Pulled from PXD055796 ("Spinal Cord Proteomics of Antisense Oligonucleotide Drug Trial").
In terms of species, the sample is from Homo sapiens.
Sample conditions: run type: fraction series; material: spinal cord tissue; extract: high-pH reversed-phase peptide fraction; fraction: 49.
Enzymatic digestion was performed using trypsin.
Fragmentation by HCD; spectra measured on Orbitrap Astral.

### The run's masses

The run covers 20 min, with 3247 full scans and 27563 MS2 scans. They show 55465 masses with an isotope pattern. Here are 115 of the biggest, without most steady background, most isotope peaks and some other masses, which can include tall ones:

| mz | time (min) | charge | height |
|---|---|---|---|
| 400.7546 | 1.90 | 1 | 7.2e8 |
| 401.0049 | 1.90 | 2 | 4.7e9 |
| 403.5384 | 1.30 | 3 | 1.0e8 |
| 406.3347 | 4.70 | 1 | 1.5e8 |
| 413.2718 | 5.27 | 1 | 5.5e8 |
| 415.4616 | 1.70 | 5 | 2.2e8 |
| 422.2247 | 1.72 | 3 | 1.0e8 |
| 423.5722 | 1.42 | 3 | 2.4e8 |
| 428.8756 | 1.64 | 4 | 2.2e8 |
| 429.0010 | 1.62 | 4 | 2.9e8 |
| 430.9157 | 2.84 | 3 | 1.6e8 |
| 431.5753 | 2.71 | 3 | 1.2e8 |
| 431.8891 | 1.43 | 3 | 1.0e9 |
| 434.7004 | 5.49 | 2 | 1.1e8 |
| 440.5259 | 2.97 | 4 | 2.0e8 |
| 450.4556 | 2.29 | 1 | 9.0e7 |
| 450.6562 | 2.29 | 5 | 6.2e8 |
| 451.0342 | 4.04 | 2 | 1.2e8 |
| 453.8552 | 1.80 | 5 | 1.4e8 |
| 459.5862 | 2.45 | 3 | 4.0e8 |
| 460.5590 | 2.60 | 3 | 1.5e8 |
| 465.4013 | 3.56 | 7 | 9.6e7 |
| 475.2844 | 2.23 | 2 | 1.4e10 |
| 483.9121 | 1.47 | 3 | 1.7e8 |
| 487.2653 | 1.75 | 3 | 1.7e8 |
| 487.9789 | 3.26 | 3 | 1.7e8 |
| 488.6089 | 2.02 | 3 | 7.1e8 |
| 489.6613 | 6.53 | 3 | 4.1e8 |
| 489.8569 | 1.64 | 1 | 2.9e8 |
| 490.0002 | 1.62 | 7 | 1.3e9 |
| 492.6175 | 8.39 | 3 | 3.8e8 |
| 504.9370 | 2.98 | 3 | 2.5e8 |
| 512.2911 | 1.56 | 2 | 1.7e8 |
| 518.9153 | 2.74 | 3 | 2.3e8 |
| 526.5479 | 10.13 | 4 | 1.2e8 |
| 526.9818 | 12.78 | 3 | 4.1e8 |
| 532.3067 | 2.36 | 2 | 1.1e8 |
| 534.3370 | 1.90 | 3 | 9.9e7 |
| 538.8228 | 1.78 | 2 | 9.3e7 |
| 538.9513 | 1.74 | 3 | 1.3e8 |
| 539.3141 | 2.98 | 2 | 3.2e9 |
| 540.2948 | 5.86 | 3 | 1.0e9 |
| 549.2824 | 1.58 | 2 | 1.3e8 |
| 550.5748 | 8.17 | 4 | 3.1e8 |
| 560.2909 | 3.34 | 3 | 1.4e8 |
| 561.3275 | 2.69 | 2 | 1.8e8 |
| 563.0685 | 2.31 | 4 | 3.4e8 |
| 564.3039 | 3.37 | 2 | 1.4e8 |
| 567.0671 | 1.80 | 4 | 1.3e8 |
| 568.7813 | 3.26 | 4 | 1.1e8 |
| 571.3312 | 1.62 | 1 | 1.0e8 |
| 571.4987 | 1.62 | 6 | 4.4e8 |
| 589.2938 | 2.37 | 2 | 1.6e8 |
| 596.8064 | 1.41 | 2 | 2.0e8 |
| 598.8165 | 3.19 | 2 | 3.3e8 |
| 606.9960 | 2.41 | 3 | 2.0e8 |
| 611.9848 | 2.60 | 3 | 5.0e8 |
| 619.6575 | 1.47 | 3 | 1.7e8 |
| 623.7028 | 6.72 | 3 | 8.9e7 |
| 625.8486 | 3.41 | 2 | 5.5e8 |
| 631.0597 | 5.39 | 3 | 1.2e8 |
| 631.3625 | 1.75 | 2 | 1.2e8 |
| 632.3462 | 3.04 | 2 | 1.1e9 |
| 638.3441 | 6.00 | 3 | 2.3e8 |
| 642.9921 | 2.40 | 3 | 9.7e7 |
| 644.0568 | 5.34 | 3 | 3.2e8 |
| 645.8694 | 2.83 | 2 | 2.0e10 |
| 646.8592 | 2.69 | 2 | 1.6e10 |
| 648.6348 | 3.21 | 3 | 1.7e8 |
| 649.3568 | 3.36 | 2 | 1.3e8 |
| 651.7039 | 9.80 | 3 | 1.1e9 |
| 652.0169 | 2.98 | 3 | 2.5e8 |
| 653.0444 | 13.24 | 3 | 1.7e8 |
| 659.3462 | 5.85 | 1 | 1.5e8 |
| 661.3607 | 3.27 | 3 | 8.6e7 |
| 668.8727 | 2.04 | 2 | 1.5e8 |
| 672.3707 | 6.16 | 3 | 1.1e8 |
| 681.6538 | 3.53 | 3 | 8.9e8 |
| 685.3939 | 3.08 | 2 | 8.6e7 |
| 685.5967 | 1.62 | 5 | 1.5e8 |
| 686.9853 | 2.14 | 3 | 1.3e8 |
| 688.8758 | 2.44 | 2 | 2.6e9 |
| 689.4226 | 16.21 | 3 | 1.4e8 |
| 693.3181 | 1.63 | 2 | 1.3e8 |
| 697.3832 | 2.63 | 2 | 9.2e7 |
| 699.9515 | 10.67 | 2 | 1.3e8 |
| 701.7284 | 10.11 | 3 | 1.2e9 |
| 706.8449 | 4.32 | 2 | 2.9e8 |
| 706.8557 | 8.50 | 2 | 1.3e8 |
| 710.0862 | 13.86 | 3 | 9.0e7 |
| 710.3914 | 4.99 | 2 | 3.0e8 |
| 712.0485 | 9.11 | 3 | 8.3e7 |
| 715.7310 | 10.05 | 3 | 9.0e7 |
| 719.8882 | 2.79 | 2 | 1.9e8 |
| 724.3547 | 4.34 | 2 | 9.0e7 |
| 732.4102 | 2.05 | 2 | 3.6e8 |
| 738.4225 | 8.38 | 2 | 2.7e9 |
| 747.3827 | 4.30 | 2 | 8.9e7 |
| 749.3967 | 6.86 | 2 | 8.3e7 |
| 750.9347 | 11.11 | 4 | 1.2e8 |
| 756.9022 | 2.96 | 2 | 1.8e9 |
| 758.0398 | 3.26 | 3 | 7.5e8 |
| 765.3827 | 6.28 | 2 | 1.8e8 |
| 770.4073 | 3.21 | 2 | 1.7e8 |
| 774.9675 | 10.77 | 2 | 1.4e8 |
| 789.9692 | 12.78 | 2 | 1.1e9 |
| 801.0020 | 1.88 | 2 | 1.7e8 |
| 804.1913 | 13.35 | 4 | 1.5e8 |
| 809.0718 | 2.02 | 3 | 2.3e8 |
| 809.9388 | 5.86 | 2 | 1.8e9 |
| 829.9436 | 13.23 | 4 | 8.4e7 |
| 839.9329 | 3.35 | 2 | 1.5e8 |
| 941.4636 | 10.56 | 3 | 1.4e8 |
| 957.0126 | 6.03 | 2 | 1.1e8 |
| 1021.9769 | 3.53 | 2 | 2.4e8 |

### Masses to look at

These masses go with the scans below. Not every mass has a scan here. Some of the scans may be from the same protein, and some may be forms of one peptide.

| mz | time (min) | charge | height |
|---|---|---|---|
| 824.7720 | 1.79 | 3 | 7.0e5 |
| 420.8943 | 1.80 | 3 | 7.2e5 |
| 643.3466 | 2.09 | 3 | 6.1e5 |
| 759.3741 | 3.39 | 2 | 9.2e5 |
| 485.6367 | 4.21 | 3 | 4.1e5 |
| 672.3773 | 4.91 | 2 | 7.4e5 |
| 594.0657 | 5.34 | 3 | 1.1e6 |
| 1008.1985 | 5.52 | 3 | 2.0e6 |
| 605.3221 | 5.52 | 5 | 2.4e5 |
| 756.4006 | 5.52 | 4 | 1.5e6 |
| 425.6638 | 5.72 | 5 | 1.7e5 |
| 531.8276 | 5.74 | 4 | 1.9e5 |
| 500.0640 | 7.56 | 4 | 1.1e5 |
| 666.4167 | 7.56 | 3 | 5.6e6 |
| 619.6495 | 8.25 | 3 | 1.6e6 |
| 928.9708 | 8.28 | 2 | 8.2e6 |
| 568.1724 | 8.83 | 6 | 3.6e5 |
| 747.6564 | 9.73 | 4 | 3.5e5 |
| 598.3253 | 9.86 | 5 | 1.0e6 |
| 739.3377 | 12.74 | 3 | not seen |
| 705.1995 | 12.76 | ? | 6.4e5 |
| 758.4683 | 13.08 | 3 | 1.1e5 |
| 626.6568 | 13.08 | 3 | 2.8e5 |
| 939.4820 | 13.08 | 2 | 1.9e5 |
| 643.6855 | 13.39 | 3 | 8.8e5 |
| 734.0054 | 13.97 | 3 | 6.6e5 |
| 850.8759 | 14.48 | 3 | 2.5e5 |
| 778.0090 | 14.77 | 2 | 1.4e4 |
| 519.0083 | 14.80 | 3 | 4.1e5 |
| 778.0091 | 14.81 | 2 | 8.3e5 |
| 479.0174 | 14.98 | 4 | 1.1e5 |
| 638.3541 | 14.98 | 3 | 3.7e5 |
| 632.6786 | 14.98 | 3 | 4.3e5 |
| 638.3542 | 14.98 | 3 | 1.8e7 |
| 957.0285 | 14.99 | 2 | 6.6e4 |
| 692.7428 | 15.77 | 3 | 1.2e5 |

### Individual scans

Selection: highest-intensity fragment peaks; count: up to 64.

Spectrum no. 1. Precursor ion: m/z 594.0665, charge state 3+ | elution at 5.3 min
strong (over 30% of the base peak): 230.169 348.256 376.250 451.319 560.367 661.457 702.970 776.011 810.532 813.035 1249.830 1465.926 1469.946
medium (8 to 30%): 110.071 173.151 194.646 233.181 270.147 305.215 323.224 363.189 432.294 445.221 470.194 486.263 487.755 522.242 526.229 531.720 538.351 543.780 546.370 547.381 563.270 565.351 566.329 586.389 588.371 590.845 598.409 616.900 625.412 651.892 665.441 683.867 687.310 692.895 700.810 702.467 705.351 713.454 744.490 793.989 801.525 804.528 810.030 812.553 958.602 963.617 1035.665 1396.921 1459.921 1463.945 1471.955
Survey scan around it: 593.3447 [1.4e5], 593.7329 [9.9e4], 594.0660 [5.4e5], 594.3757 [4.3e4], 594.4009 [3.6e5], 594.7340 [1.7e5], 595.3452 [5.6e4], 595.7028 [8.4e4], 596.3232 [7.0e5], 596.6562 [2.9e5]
Ion assignments:
- y1 +K[+304.2071], 451.319
- y3 +PL, 661.457
- y4²⁺ +K[+304.2071], 547.381
- y7²⁺ +PLT, 702.970
- b1 +[+304.2071]-A, 376.250
- b3 +PL, 586.389
- b5²⁺ +TK[+304.2071], 560.367
- b7²⁺ +PL, 665.441
- a1, 348.256
- internal-PLTK[+304.2071], 744.490
- whole tag, 305.215
Plausible peptides:
* [+304.2071]-APLTK[+304.2071]PLK[+304.2071] [99%]
From: C-reactive protein (CRP, P02741)

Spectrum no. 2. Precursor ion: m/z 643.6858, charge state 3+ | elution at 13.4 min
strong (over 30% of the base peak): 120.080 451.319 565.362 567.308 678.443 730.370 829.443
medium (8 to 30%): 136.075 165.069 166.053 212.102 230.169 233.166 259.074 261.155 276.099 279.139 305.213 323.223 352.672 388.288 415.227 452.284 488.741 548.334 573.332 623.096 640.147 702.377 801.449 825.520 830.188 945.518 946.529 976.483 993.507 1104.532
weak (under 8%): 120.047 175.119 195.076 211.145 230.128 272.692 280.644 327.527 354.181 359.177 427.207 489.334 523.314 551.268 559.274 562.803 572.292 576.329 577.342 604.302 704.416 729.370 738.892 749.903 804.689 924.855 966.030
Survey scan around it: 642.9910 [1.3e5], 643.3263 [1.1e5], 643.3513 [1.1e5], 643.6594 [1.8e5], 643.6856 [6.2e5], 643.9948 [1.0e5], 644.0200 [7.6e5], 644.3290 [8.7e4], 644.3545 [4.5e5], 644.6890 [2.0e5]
Ion assignments:
- y1 +K[+304.2071], 451.319
- y2 +N, 565.362
- y3 +L, 678.443
- y4 +F, 825.520
- b1 +[+304.2071]-F, 452.284
- b2 +D, 567.308
- b3 +Y, 730.370
- b4 +V, 829.443
- b5 +M[+15.9949], 976.483
- b6 +Q, 1104.532
- y2-NH3, 548.334
- a3, 702.377
- a4, 801.449
- internal-M[+15.9949]Q, 276.099
- immonium F, 120.080
- immonium Y, 136.075
- whole tag, 305.213
Plausible peptides:
* [+304.2071]-FDYVM[+15.9949]QFLNK[+304.2071] [99%]
From: Glutaminase kidney isoform, mitochondrial (GLS, O94925)

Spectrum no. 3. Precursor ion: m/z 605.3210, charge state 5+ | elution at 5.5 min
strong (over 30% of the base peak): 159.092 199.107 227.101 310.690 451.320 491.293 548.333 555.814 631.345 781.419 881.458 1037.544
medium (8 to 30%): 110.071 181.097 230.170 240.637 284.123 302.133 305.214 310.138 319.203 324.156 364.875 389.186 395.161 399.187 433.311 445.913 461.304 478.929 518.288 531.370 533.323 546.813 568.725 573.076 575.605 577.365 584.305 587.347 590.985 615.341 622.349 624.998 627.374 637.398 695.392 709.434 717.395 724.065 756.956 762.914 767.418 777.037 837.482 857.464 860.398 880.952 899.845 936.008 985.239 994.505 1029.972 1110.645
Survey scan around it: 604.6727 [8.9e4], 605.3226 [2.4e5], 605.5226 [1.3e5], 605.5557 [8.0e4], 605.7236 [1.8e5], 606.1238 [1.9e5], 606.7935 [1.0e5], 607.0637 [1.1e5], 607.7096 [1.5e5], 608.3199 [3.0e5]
Ion assignments:
- y1 +K[+304.2071], 451.320
- y2 +W, 637.398
- y2²⁺, 319.203
- y4 +EA, 837.482
- y6²⁺ +PT, 518.288
- y8²⁺ +PE, 631.345
- b3²⁺ +[+304.2071]-K[+304.2071]ED, 491.293
- b4 +E, 1110.645
- b4²⁺, 555.814
- b7²⁺ +PPE, 717.395
- b8²⁺ +Q, 781.419
- b10²⁺ +AE, 881.458
- b12²⁺ +PE, 994.505
- y1-H2O, 433.311
- y2-NH3²⁺, 310.690
- b4-H2O²⁺, 546.813
- internal-PT-H2O, 181.097
- internal-PT, 199.107
- internal-EP, 227.101
- internal-TEA-H2O, 284.123
- internal-TEA, 302.133
- internal-EPP, 324.156
- internal-PTEA, 399.187
- immonium W, 159.092
- whole tag, 305.214
Plausible peptides:
* [+304.2071]-K[+304.2071]EDEPPEQAEPEPTEAWK[+304.2071] [99%]
From: Protein 4.1 (EPB41, P11171)

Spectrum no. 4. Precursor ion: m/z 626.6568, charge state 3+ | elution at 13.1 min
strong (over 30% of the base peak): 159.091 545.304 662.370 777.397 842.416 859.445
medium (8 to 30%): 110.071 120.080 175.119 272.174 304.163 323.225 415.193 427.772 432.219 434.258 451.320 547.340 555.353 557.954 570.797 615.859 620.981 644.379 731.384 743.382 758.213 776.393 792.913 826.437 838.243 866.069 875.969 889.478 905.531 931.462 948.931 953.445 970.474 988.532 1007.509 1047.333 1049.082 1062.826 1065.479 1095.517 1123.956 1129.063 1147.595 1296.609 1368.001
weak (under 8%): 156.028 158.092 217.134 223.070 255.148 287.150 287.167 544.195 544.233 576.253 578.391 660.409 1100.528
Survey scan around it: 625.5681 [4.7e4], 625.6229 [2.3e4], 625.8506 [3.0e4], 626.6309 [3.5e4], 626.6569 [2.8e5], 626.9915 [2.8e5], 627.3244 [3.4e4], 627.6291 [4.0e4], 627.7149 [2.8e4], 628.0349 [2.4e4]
Ion assignments:
- y1 +R, 175.119
- y2 +E, 304.163
- y3 +Q, 432.219
- y4 +I, 545.304
- y5 +W, 731.384
- y6 +Q, 859.445
- b1 +[+304.2071]-E, 434.258
- b2 +L, 547.340
- b3 +D, 662.370
- b4 +D, 777.397
- b7 +LEQ, 1147.595
- y1-NH3, 158.092
- y3-NH3, 415.193
- y6-NH3, 842.416
- y7-H2O, 970.474
- precursor-NH3³⁺, 620.981
- immonium W, 159.091
Plausible peptides:
* [+304.2071]-ELDDLEQWIQER [99%]
From: Spectrin beta chain, non-erythrocytic 2 (SPTBN2, O15020)

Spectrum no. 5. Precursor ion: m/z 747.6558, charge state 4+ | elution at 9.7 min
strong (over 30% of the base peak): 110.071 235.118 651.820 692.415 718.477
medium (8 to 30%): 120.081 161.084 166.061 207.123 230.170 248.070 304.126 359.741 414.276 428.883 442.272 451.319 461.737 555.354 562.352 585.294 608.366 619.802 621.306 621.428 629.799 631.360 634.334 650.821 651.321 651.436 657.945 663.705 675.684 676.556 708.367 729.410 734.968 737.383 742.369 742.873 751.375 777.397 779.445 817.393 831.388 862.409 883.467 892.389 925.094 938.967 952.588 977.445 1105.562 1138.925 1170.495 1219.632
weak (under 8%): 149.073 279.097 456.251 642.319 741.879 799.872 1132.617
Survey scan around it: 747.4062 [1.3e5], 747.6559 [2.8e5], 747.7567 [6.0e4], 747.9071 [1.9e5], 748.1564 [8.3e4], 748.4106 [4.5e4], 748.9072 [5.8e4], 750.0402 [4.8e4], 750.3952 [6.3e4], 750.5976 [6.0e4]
Ion assignments:
- y1 +K[+304.2071], 451.319
- y3 +GL, 621.428
- y4 +P, 718.477
- y4²⁺, 359.741
- y6 +PH, 952.588
- b1 +[+304.2071]-H, 442.272
- b2 +I, 555.354
- b3 +H, 692.415
- b4 +S, 779.445
- b8²⁺, 651.321
- b10²⁺ +IS, 751.375
- b11²⁺ +C[+57.0215], 831.388
- b7-H2O²⁺, 585.294
- b8-H2O²⁺, 642.319
- b10-H2O²⁺, 742.369
- b10-NH3²⁺, 742.873
- a1, 414.276
- internal-PH-CO, 207.123
- internal-PH, 235.118
- internal-SC[+57.0215], 248.070
- immonium H, 110.071
- immonium F, 120.081
- b8²⁺ M+1, 651.820
Plausible peptides:
* [+304.2071]-HIHSC[+57.0215]FTNISC[+57.0215]FLLPHPGLK[+304.2071] picked at isotope +1 [99%]
From: Atlastin-1 (ATL1, Q8WXF7)

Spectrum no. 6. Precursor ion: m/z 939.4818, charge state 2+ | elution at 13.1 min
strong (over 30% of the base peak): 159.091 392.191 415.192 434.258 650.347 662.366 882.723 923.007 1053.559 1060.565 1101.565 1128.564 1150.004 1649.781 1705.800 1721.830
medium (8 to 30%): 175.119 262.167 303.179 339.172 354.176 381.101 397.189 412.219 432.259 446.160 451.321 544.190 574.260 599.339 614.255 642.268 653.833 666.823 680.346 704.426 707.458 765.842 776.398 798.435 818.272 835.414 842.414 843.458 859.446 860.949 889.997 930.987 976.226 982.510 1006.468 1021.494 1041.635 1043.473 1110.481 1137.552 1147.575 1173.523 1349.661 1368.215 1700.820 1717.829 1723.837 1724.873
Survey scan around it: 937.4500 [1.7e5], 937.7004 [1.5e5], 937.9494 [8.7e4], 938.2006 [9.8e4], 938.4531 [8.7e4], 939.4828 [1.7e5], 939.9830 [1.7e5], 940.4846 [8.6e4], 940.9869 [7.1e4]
The same neutral mass as scan 4, in a different charge state and at about the same time. The peaks in common include that scan's b1, b3, b7, y1 and y6.
Ion assignments:
- y1 +R, 175.119
- y6, 859.446
- y8 +LE, 1101.565
- b1 +[+304.2071]-E, 434.258
- b3 +LD, 662.366
- b7, 1147.575
- y3-NH3, 415.192
- y6-NH3, 842.414
- immonium W, 159.091
Plausible peptides:
* [+304.2071]-ELDDLEQWIQER [99%]
From: Spectrin beta chain, non-erythrocytic 2 (SPTBN2, O15020)

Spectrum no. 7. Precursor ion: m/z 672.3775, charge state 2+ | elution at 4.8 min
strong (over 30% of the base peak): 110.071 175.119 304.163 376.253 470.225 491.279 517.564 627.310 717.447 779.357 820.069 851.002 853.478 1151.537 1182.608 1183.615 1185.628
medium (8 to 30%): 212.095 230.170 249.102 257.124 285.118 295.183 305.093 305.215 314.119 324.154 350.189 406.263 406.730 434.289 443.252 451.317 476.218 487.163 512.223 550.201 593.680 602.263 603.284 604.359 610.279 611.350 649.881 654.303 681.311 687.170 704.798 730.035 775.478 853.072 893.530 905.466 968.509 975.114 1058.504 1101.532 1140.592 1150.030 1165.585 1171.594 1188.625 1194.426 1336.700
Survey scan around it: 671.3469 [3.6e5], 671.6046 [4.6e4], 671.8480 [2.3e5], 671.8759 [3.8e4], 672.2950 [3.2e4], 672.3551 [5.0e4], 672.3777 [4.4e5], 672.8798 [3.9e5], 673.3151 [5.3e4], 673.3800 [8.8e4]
Ion assignments:
- y1 +R, 175.119
- y2 +E, 304.163
- y5 +PPE, 627.310
- y7 +LL, 853.478
- y8 +D, 968.509
- b1 +[+304.2071]-A, 376.253
- b2 +D, 491.279
- b3 +L, 604.359
- b4 +L, 717.447
- y5-NH3, 610.279
- internal-PPE, 324.154
- whole tag, 305.215
Plausible peptides:
* [+304.2071]-ADLLPPEER [99%]
From: Evolutionarily conserved signaling intermediate in Toll pathway, mitochondrial (ECSIT, Q9BQ95)

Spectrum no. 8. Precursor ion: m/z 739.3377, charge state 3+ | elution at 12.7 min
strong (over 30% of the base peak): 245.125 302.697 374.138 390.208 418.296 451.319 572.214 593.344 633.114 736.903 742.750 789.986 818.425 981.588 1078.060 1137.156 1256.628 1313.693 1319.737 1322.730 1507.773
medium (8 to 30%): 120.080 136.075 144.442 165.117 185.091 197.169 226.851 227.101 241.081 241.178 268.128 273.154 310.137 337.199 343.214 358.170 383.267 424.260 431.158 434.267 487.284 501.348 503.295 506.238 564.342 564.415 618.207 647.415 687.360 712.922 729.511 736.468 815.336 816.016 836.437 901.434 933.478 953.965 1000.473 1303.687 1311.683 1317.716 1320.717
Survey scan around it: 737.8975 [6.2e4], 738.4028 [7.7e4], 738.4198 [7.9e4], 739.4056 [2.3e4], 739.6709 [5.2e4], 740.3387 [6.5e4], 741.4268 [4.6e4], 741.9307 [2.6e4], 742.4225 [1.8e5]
Ion assignments:
- y4, 390.208
- y5 +L, 503.295
- y8 +TMT, 836.437
- y9 +P, 933.478
- y12 +PEP, 1256.628
- b5, 618.207
- y2-NH3, 245.125
- y8-H2O, 818.425
Plausible peptides:
* [+42.0106]-SDPEM[+15.9949]GWVPEPPTMTLGASR [90%]
From: Copine-6 (CPNE6, O95741)

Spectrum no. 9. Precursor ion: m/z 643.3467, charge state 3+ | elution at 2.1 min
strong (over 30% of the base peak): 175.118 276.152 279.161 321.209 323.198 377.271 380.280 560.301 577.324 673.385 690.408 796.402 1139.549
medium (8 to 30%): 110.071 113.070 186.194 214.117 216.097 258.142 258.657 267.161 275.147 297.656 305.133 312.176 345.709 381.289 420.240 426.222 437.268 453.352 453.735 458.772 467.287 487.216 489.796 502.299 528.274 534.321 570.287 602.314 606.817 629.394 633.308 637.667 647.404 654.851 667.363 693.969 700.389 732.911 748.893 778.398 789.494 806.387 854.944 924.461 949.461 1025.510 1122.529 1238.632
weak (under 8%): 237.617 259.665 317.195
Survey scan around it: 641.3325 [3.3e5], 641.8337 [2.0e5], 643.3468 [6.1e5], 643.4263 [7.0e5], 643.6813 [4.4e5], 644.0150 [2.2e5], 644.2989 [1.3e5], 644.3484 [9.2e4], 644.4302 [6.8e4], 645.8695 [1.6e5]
Ion assignments:
- y1 +R, 175.118
- y2 +H, 312.176
- y3 +N, 426.222
- y5 +QL, 667.363
- y6 +E, 796.402
- y7 +Q, 924.461
- y8 +T, 1025.510
- y9 +N, 1139.549
- y9²⁺, 570.287
- y10 +V, 1238.632
- b1 +[+304.2071]-D, 420.240
- b2 +R[+0.9840], 577.324
- b3 +I, 690.408
- b3²⁺, 345.709
- y6-H2O, 778.398
- y7-H2O²⁺, 453.735
- y9-NH3, 1122.529
- b2-NH3, 560.301
- b3-NH3, 673.385
- precursor-NH3³⁺, 637.667
- internal-VN, 214.117
- internal-NT, 216.097
- internal-TQEQ, 487.216
- immonium H, 110.071
Plausible peptides:
* [+304.2071]-DR[+0.9840]IVNTQEQLNHR [90%]
From: Spectrin beta chain, non-erythrocytic 2 (SPTBN2, O15020)

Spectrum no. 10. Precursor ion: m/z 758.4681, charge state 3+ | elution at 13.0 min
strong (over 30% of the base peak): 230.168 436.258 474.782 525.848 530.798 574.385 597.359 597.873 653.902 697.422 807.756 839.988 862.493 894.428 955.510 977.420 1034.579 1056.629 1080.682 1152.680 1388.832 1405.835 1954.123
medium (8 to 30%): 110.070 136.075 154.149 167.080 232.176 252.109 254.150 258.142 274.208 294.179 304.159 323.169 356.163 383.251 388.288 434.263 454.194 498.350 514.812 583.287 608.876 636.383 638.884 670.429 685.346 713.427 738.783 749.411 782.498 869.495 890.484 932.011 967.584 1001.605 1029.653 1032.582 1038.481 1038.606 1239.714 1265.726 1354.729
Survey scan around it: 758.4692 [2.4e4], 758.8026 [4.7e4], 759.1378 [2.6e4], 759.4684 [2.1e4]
Ion assignments:
- y6, 670.429
- y9 +SPL, 967.584
- y10 +L, 1080.682
- y13 +PLD, 1405.835
- b5²⁺, 597.359
- b6²⁺ +L, 653.902
- b7²⁺ +S, 697.422
- y7-H2O²⁺, 383.251
- y13-NH3, 1388.832
Plausible peptides:
* [+304.2071]-K[+304.2071]MPLDLSPLATPIIR [90%]
From: Cyclic AMP-dependent transcription factor ATF-2 (ATF2, P15336)

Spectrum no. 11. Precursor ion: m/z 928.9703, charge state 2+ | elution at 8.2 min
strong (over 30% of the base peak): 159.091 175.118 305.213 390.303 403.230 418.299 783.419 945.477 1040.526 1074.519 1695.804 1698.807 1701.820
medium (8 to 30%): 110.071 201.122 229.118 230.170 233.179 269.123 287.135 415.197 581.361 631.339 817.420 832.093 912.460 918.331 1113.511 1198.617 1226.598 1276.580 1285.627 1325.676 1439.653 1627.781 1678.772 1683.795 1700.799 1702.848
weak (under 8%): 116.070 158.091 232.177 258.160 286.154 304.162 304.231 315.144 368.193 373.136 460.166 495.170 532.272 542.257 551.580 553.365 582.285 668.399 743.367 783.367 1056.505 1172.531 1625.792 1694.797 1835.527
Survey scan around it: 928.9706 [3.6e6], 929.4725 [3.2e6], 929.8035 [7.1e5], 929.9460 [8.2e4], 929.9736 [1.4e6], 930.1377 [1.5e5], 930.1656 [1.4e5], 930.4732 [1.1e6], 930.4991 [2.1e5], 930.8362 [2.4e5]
Ion assignments:
- y1 +R, 175.118
- y2 +E, 304.162
- y3 +V, 403.230
- y4 +E, 532.272
- y5 +V, 631.339
- y6 +W, 817.420
- y7 +Q, 945.477
- y8 +E, 1074.519
- y10 +SD, 1276.580
- y11 +Y, 1439.653
- b1 +[+304.2071]-L, 418.299
- b2 +Y, 581.361
- b3 +S, 668.399
- b4 +D, 783.419
- b5 +E, 912.460
- b6 +Q, 1040.526
- b7 +W, 1226.598
- b8 +V, 1325.676
- y1-NH3, 158.091
- y2-H2O, 286.154
- y2-NH3, 287.135
- y8-H2O, 1056.505
- y9-NH3, 1172.531
- a1, 390.303
- a2, 553.365
- internal-VE-CO, 201.122
- internal-VE, 229.118
- internal-QW, 315.144
- internal-DEQ, 373.136
- internal-WVE, 415.197
- internal-SDEQ, 460.166
- internal-YSDE, 495.170
- immonium W, 159.091
- whole tag, 305.213
Plausible peptides:
* [+304.2071]-LYSDEQWVEVER [99%]
From: Copine-6 (CPNE6, O95741)

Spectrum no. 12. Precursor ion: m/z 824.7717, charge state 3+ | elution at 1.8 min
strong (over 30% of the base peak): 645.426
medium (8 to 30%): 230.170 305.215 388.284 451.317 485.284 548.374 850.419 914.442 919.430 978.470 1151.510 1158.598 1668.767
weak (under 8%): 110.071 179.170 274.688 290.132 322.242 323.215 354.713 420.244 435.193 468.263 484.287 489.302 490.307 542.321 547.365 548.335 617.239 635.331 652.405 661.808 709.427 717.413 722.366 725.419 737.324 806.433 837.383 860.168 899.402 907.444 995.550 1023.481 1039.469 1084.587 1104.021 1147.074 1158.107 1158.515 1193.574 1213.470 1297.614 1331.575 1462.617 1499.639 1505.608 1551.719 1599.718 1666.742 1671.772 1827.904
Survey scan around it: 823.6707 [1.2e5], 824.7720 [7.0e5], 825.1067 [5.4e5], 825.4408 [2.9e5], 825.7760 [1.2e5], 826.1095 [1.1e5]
Ion assignments:
- y1 +K[+304.2071], 451.317
- y2 +P, 548.374
- y2²⁺, 274.688
- y3 +P, 645.426
- y3²⁺, 323.215
- b1 +[+304.2071]-D, 420.244
- b3 +QS, 635.331
- b4 +S, 722.366
- b5 +Q, 850.419
- b6 +G, 907.444
- b8 +DE, 1151.510
- b11 +EK[+304.2071]D, 1827.904
- b11²⁺, 914.442
- y6-H2O²⁺, 652.405
- y7-NH3²⁺, 717.413
- internal-K[+304.2071]D, 548.335
- whole tag, 305.215
Plausible peptides:
* [+304.2071]-DQSSQGDEEK[+304.2071]DPPK[+304.2071] [99%]
From: KN motif and ankyrin repeat domain-containing protein 4 (KANK4, Q5T7N3)

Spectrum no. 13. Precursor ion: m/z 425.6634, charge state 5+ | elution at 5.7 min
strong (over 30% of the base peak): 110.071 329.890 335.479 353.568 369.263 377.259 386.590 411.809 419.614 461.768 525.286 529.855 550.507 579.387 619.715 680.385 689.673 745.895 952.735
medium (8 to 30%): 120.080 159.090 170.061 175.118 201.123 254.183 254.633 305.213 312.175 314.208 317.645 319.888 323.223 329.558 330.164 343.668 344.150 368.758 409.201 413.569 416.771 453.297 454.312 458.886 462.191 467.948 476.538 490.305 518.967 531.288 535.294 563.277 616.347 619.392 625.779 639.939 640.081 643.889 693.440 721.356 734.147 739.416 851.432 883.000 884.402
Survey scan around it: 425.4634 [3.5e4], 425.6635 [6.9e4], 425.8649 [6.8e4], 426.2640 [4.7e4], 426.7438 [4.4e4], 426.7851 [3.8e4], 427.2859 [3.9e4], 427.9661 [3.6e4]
Ion assignments:
- y1 +R, 175.118
- y2 +H, 312.175
- y4 +VN, 525.286
- y6 +TL, 739.416
- b1²⁺ +[+304.2071]-K[+304.2071], 369.263
- b3³⁺ +LH, 329.890
- b4²⁺ +A, 529.855
- b4³⁺, 353.568
- b5²⁺ +V, 579.387
- b5³⁺, 386.590
- b6³⁺ +V, 419.614
- b7²⁺ +E, 693.440
- y4-NH3²⁺, 254.633
- y7-NH3, 851.432
- internal-TLV, 314.208
- internal-VET, 330.164
- immonium H, 110.071
- whole tag, 305.213
Plausible peptides:
* [+304.2071]-K[+304.2071]LHAVVETLVNHR [99%]
From: Sorting nexin-1 (SNX1, Q13596)

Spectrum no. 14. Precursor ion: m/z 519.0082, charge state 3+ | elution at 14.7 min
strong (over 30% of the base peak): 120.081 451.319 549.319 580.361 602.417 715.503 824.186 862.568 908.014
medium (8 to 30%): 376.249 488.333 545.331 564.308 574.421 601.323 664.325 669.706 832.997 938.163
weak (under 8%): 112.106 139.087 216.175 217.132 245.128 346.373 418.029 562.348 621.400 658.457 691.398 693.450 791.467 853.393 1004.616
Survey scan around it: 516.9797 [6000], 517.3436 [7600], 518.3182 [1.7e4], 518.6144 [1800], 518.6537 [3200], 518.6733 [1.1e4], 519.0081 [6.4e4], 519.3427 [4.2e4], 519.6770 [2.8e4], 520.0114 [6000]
Ion assignments:
- y1 +K[+304.2071], 451.319
- y2 +E, 580.361
- y3 +L, 693.450
- b1 +[+304.2071]-A, 376.249
- b3 +LL, 602.417
- b4 +I, 715.503
- b5 +F, 862.568
- y2-H2O, 562.348
- a3, 574.421
- immonium F, 120.081
Plausible peptides:
* [+304.2071]-ALLIFLEK[+304.2071] [99%]
From: Chaperone Ric-8A (RIC8A, Q9NPQ8)

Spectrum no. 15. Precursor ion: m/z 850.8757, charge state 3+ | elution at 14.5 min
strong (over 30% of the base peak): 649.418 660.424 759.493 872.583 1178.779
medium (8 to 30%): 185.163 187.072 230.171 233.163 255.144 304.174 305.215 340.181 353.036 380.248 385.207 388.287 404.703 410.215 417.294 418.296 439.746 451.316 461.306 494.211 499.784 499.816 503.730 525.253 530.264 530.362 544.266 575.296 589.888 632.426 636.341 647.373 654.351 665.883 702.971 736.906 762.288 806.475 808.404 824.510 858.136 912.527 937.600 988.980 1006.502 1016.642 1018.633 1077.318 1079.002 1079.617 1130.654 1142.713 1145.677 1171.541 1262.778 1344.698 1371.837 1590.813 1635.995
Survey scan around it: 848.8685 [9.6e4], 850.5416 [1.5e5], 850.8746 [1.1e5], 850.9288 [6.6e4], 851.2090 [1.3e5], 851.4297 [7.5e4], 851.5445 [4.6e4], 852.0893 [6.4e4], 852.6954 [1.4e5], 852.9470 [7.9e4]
Ion assignments:
- y1 +K[+304.2071], 451.316
- y3 +PT, 649.418
- y5 +PK[+304.2071], 1178.779
- y5²⁺, 589.888
- y7²⁺ +IL, 702.971
- b1 +[+304.2071]-L, 418.296
- b3 +LE, 660.424
- b4 +V, 759.493
- b5 +L, 872.583
- b7 +SG, 1016.642
- b8 +E, 1145.677
- b10 +IL, 1371.837
- a3, 632.426
- whole tag, 305.215
Plausible peptides:
* [+304.2071]-LLEVLSGEILPK[+304.2071]PTK[+304.2071] picked at isotope +1 [99%]
From: Spectrin beta chain, non-erythrocytic 2 (SPTBN2, O15020)

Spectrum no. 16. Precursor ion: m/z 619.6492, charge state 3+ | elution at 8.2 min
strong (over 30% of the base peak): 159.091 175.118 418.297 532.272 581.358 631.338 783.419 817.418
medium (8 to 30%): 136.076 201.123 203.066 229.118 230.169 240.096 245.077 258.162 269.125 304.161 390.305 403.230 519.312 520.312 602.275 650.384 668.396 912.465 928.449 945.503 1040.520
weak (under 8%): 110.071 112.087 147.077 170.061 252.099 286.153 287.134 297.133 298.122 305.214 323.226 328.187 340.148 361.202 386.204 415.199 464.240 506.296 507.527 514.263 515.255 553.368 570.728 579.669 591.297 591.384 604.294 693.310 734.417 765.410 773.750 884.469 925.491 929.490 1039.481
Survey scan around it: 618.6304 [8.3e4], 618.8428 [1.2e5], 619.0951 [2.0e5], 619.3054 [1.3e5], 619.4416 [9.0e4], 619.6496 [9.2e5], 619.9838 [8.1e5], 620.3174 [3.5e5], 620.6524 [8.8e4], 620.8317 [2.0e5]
The same neutral mass as scan 11, at another charge and at about the same time. Recurring here: that scan's b5, b6, y1, y2, y3, y4, y5 and y6.
Ion assignments:
- y1 +R, 175.118
- y2 +E, 304.161
- y3 +V, 403.230
- y4 +E, 532.272
- y5 +V, 631.338
- y6 +W, 817.418
- b1 +[+304.2071]-L, 418.297
- b2 +Y, 581.358
- b3 +S, 668.396
- b4 +D, 783.419
- b5 +E, 912.465
- b6 +Q, 1040.520
- y2-H2O, 286.153
- y2-NH3, 287.134
- y3-NH3, 386.204
- y4-H2O, 514.263
- y7-NH3, 928.449
- y7-H2O²⁺, 464.240
- b3-H2O, 650.384
- b4-H2O, 765.410
- a1, 390.305
- a2, 553.368
- a5, 884.469
- internal-VE-CO, 201.123
- internal-SD, 203.066
- internal-VE, 229.118
- internal-DE, 245.077
- internal-VEV, 328.187
- internal-WVE, 415.199
- immonium R-NH3, 112.087
- immonium Y, 136.076
- immonium W, 159.091
- whole tag, 305.214
Plausible peptides:
* [+304.2071]-LYSDEQWVEVER [99%]
From: Copine-6 (CPNE6, O95741)

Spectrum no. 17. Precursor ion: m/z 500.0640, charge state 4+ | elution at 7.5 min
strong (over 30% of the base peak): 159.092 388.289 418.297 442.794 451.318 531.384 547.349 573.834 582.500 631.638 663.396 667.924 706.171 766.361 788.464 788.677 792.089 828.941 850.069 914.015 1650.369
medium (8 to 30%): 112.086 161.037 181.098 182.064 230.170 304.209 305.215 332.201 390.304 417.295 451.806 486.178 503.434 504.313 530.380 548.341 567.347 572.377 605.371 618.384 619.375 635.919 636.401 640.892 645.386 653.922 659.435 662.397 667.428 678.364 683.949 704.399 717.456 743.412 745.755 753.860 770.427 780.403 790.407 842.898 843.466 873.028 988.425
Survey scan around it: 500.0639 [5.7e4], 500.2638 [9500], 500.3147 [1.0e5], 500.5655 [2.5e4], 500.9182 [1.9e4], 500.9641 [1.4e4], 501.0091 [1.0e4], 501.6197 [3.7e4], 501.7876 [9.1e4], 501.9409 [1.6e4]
Ion assignments:
- y1 +K[+304.2071], 451.318
- y3 +PD, 663.396
- y3²⁺, 332.201
- y5²⁺ +NK[+304.2071], 605.371
- y6²⁺ +A, 640.892
- b1 +[+304.2071]-L, 418.297
- b2 +L, 531.384
- b3 +W, 717.456
- b6²⁺ +ANK[+304.2071], 667.924
- y2-H2O, 548.341
- y3-H2O, 645.386
- a1, 390.304
- internal-ANK[+304.2071], 618.384
- immonium W, 159.092
- whole tag, 305.215
Plausible peptides:
* [+304.2071]-LLWANK[+304.2071]PDK[+304.2071] [99%]
From: Sorting nexin-1 (SNX1, Q13596)

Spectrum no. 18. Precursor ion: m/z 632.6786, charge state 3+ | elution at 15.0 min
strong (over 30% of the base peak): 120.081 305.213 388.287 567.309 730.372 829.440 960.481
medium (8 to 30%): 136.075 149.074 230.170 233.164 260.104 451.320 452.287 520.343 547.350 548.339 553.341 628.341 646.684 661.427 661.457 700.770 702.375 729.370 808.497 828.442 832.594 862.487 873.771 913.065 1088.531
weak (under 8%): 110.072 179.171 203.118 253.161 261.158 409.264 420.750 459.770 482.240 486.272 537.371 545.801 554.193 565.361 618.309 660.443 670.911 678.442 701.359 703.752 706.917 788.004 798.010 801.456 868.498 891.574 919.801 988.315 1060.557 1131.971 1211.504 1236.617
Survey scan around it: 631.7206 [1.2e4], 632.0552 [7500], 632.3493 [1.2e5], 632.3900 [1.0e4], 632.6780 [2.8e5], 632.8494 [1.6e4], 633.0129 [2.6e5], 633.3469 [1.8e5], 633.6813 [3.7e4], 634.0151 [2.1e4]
Ion assignments: none
Plausible peptides: not identified

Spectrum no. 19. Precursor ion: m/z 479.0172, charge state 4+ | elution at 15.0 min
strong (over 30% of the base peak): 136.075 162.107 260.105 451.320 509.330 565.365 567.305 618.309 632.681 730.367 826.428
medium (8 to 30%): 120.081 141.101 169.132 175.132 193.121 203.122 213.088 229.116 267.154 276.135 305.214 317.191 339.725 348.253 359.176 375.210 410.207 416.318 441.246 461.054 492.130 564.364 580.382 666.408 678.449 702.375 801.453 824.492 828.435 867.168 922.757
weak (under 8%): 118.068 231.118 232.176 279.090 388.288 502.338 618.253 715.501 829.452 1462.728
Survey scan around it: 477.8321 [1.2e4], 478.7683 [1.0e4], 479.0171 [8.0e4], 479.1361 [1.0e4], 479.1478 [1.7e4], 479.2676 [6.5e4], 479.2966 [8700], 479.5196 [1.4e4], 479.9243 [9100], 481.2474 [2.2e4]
Against scan 2, the neutral mass is about 16.00 Da lighter. Shared peaks include scan 2's b2, b3, b4, y1, y2 and y3.
Ion assignments:
- y1 +K[+304.2071], 451.320
- y2 +N, 565.365
- y3 +L, 678.449
- y3²⁺, 339.725
- b2 +[+304.2071]-FD, 567.305
- b3 +Y, 730.367
- b4 +V, 829.452
- b9, 1462.728
- a3, 702.375
- internal-MQ, 260.105
- internal-QF, 276.135
- internal-VMQ, 359.176
- immonium F, 120.081
- immonium Y, 136.075
- whole tag, 305.214
Plausible peptides:
* [+304.2071]-FDYVMQFLNK[+304.2071] [99%]
From: Glutaminase kidney isoform, mitochondrial (GLS, O94925)

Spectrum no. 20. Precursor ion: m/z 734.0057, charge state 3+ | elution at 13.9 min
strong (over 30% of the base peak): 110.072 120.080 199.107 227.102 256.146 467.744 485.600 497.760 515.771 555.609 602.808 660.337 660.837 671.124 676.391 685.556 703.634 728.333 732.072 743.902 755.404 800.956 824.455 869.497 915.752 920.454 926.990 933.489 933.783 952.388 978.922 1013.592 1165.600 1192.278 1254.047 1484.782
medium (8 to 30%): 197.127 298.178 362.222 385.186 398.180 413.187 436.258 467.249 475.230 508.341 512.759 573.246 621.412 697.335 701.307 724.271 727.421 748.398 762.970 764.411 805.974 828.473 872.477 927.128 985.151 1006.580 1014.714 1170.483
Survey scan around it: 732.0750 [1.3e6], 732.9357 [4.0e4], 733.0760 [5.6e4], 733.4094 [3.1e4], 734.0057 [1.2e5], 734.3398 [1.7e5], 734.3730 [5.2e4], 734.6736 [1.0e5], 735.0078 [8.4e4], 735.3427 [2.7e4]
Ion assignments:
- y9, 933.489
- y9²⁺, 467.249
- y10²⁺ +P, 515.771
- b10, 1170.483
- precursor-NH3³⁺, 728.333
Plausible peptides:
* [+42.0106]-SDPEMGWVPEPPTMTLGASR [60%]
From: Copine-6 (CPNE6, O95741), if the peptide is right

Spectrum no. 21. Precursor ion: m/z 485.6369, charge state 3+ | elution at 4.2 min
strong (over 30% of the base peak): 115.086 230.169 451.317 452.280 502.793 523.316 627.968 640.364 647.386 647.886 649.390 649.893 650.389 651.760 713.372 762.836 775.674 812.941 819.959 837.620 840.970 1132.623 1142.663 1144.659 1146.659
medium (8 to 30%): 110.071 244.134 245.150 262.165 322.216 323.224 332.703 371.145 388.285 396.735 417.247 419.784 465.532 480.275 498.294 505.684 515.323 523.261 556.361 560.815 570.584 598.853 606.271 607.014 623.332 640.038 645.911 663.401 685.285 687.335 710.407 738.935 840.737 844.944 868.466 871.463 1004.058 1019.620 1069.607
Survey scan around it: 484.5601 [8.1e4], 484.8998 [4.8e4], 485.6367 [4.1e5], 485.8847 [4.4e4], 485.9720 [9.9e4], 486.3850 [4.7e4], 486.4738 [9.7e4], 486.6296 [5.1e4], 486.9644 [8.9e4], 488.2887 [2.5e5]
Ion assignments:
- y1 +K[+304.2071], 451.317
- y3 +PD, 663.401
- b1 +[+304.2071]-F, 452.280
- b2 +A, 523.316
- b6²⁺, 502.793
Plausible peptides:
* [+304.2071]-FAIRPDK[+304.2071] [90%]
From: NADH-cytochrome b5 reductase 3 (CYB5R3, P00387)

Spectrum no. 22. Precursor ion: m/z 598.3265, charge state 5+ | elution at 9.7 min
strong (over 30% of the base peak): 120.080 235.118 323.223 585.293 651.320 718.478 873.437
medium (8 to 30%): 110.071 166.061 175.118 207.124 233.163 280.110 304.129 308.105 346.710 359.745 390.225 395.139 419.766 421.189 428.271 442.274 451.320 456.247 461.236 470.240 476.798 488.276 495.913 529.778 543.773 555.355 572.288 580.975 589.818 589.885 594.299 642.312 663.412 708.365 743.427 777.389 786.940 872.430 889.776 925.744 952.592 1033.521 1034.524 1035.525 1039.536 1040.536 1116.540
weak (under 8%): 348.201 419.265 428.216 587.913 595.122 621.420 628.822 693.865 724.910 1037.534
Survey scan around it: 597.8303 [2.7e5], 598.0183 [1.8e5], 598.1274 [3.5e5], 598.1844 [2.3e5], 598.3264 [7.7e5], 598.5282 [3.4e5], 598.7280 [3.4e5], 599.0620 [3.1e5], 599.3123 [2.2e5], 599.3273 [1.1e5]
Ion assignments:
- y1 +K[+304.2071], 451.320
- y3 +GL, 621.420
- y4 +P, 718.478
- y4²⁺, 359.745
- y5²⁺ +H, 428.271
- y6 +P, 952.592
- y6²⁺, 476.798
- y8²⁺ +LL, 589.885
- y9²⁺ +F, 663.412
- y10²⁺ +C[+57.0215], 743.427
- y11²⁺ +S, 786.940
- b1 +[+304.2071]-H, 442.274
- b2 +I, 555.355
- b3²⁺ +H, 346.710
- b4²⁺ +S, 390.225
- b5²⁺ +C[+57.0215], 470.240
- b6²⁺ +F, 543.773
- b7²⁺ +T, 594.299
- b8²⁺ +N, 651.320
- y5-NH3²⁺, 419.766
- b5-H2O²⁺, 461.236
- b7-H2O²⁺, 585.293
- b8-H2O²⁺, 642.312
- internal-PH-CO, 207.124
- internal-PH, 235.118
- internal-C[+57.0215]F-CO, 280.110
- internal-C[+57.0215]F, 308.105
- internal-LPH, 348.201
- internal-SC[+57.0215]F, 395.139
- internal-C[+57.0215]FL, 421.189
- immonium H, 110.071
- immonium F, 120.080
Plausible peptides:
* [+304.2071]-HIHSC[+57.0215]FTNISC[+57.0215]FLLPHPGLK[+304.2071] picked at isotope +1 [99%]
From: Atlastin-1 (ATL1, Q8WXF7)

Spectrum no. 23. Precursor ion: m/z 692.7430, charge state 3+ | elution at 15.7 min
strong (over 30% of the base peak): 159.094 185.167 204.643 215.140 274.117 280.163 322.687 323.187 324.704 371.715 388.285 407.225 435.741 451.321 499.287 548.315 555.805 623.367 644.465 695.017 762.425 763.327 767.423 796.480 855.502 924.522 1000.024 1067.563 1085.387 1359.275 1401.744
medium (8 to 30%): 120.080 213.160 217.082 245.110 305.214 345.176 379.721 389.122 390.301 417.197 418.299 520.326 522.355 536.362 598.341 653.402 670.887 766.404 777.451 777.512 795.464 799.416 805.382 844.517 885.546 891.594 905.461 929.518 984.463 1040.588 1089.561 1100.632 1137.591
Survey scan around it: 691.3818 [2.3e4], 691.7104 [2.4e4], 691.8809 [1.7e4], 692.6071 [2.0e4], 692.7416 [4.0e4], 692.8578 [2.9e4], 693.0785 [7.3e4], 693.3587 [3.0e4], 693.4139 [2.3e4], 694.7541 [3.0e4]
Ion assignments:
- y1 +K[+304.2071], 451.321
- y3 +DG, 623.367
- b2 +[+304.2071]-GW, 548.315
- b5 +PPL, 855.502
- b6-H2O, 924.522
- a2, 520.326
- immonium W, 159.094
- whole tag, 305.214
Plausible peptides:
* [+304.2071]-GWPPLSWLVIDGK[+304.2071] [90%]
From: Disco-interacting protein 2 homolog A (DIP2A, Q14689)

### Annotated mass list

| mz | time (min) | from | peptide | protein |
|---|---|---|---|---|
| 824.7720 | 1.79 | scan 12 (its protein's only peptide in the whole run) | [+304.2071]-DQSSQGDEEK[+304.2071]DPPK[+304.2071] | KANK4 (rests on one peptide) |
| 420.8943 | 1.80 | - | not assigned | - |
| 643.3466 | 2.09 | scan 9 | [+304.2071]-DR[+0.9840]IVNTQEQLNHR | SPTBN2 |
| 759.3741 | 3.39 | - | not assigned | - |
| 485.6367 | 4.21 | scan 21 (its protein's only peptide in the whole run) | [+304.2071]-FAIRPDK[+304.2071] | CYB5R3 (rests on one peptide) |
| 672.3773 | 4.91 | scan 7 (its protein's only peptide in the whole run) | [+304.2071]-ADLLPPEER | ECSIT (rests on one peptide) |
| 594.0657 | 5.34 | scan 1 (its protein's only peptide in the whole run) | [+304.2071]-APLTK[+304.2071]PLK[+304.2071] | CRP (rests on one peptide) |
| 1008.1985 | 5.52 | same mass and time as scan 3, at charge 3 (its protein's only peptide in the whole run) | [+304.2071]-K[+304.2071]EDEPPEQAEPEPTEAWK[+304.2071] | EPB41 (rests on one peptide) |
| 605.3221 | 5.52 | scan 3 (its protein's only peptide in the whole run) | [+304.2071]-K[+304.2071]EDEPPEQAEPEPTEAWK[+304.2071] | EPB41 (rests on one peptide) |
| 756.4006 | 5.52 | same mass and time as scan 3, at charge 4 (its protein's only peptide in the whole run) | [+304.2071]-K[+304.2071]EDEPPEQAEPEPTEAWK[+304.2071] | EPB41 (rests on one peptide) |
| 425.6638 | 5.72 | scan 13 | [+304.2071]-K[+304.2071]LHAVVETLVNHR | SNX1 |
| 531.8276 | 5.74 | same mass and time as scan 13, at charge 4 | [+304.2071]-K[+304.2071]LHAVVETLVNHR | SNX1 |
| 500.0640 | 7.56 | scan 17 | [+304.2071]-LLWANK[+304.2071]PDK[+304.2071] | SNX1 |
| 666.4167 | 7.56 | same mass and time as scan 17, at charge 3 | [+304.2071]-LLWANK[+304.2071]PDK[+304.2071] | SNX1 |
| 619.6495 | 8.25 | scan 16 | [+304.2071]-LYSDEQWVEVER | CPNE6 |
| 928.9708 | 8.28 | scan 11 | [+304.2071]-LYSDEQWVEVER | CPNE6 |
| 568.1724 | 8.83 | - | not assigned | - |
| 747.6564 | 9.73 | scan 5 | [+304.2071]-HIHSC[+57.0215]FTNISC[+57.0215]FLLPHPGLK[+304.2071] picked at isotope +1 | ATL1 |
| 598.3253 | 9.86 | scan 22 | [+304.2071]-HIHSC[+57.0215]FTNISC[+57.0215]FLLPHPGLK[+304.2071] picked at isotope +1 | ATL1 |
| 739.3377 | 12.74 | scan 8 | [+42.0106]-SDPEM[+15.9949]GWVPEPPTMTLGASR | CPNE6 |
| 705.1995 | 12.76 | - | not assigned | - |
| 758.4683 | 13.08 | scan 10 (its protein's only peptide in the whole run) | [+304.2071]-K[+304.2071]MPLDLSPLATPIIR | ATF2 (rests on one peptide) |
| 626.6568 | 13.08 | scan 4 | [+304.2071]-ELDDLEQWIQER | SPTBN2 |
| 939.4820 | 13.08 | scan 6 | [+304.2071]-ELDDLEQWIQER | SPTBN2 |
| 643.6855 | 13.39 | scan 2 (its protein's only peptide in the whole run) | [+304.2071]-FDYVM[+15.9949]QFLNK[+304.2071] | GLS (rests on one peptide) |
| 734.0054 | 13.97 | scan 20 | [+42.0106]-SDPEMGWVPEPPTMTLGASR (uncertain) | CPNE6, if the peptide is right |
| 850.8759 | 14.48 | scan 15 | [+304.2071]-LLEVLSGEILPK[+304.2071]PTK[+304.2071] picked at isotope +1 | SPTBN2 |
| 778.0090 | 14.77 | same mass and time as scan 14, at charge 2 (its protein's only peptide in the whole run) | [+304.2071]-ALLIFLEK[+304.2071] | RIC8A (rests on one peptide) |
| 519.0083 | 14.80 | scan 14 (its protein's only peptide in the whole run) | [+304.2071]-ALLIFLEK[+304.2071] | RIC8A (rests on one peptide) |
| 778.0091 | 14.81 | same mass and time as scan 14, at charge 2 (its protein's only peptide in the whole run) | [+304.2071]-ALLIFLEK[+304.2071] | RIC8A (rests on one peptide) |
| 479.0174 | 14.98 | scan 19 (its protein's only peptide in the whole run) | [+304.2071]-FDYVMQFLNK[+304.2071] | GLS (rests on one peptide) |
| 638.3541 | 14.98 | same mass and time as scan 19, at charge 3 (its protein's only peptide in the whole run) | [+304.2071]-FDYVMQFLNK[+304.2071] | GLS (rests on one peptide) |
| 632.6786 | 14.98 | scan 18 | not assigned | - |
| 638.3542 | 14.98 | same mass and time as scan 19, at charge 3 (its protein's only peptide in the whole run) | [+304.2071]-FDYVMQFLNK[+304.2071] | GLS (rests on one peptide) |
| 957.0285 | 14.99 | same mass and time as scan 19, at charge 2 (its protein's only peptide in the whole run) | [+304.2071]-FDYVMQFLNK[+304.2071] | GLS (rests on one peptide) |
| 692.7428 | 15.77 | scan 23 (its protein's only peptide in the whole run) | [+304.2071]-GWPPLSWLVIDGK[+304.2071] | DIP2A (rests on one peptide) |

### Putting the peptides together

- Scans 4, 6, 9 and 15: 3 peptides of Spectrin beta chain, non-erythrocytic 2 (SPTBN2, O15020). These scans cover residues 94-108, 927-939 and 1702-1713 of its 2390 residues.
- Scans 8, 11 and 16: 2 peptides of Copine-6 (CPNE6, O95741). These scans cover residues 2-21 and 48-59 of its 557 residues. Scan 20 may belong here too.
- Scans 13 and 17: 2 peptides of Sorting nexin-1 (SNX1, Q13596). These scans cover residues 325-337 and 437-445 of its 522 residues.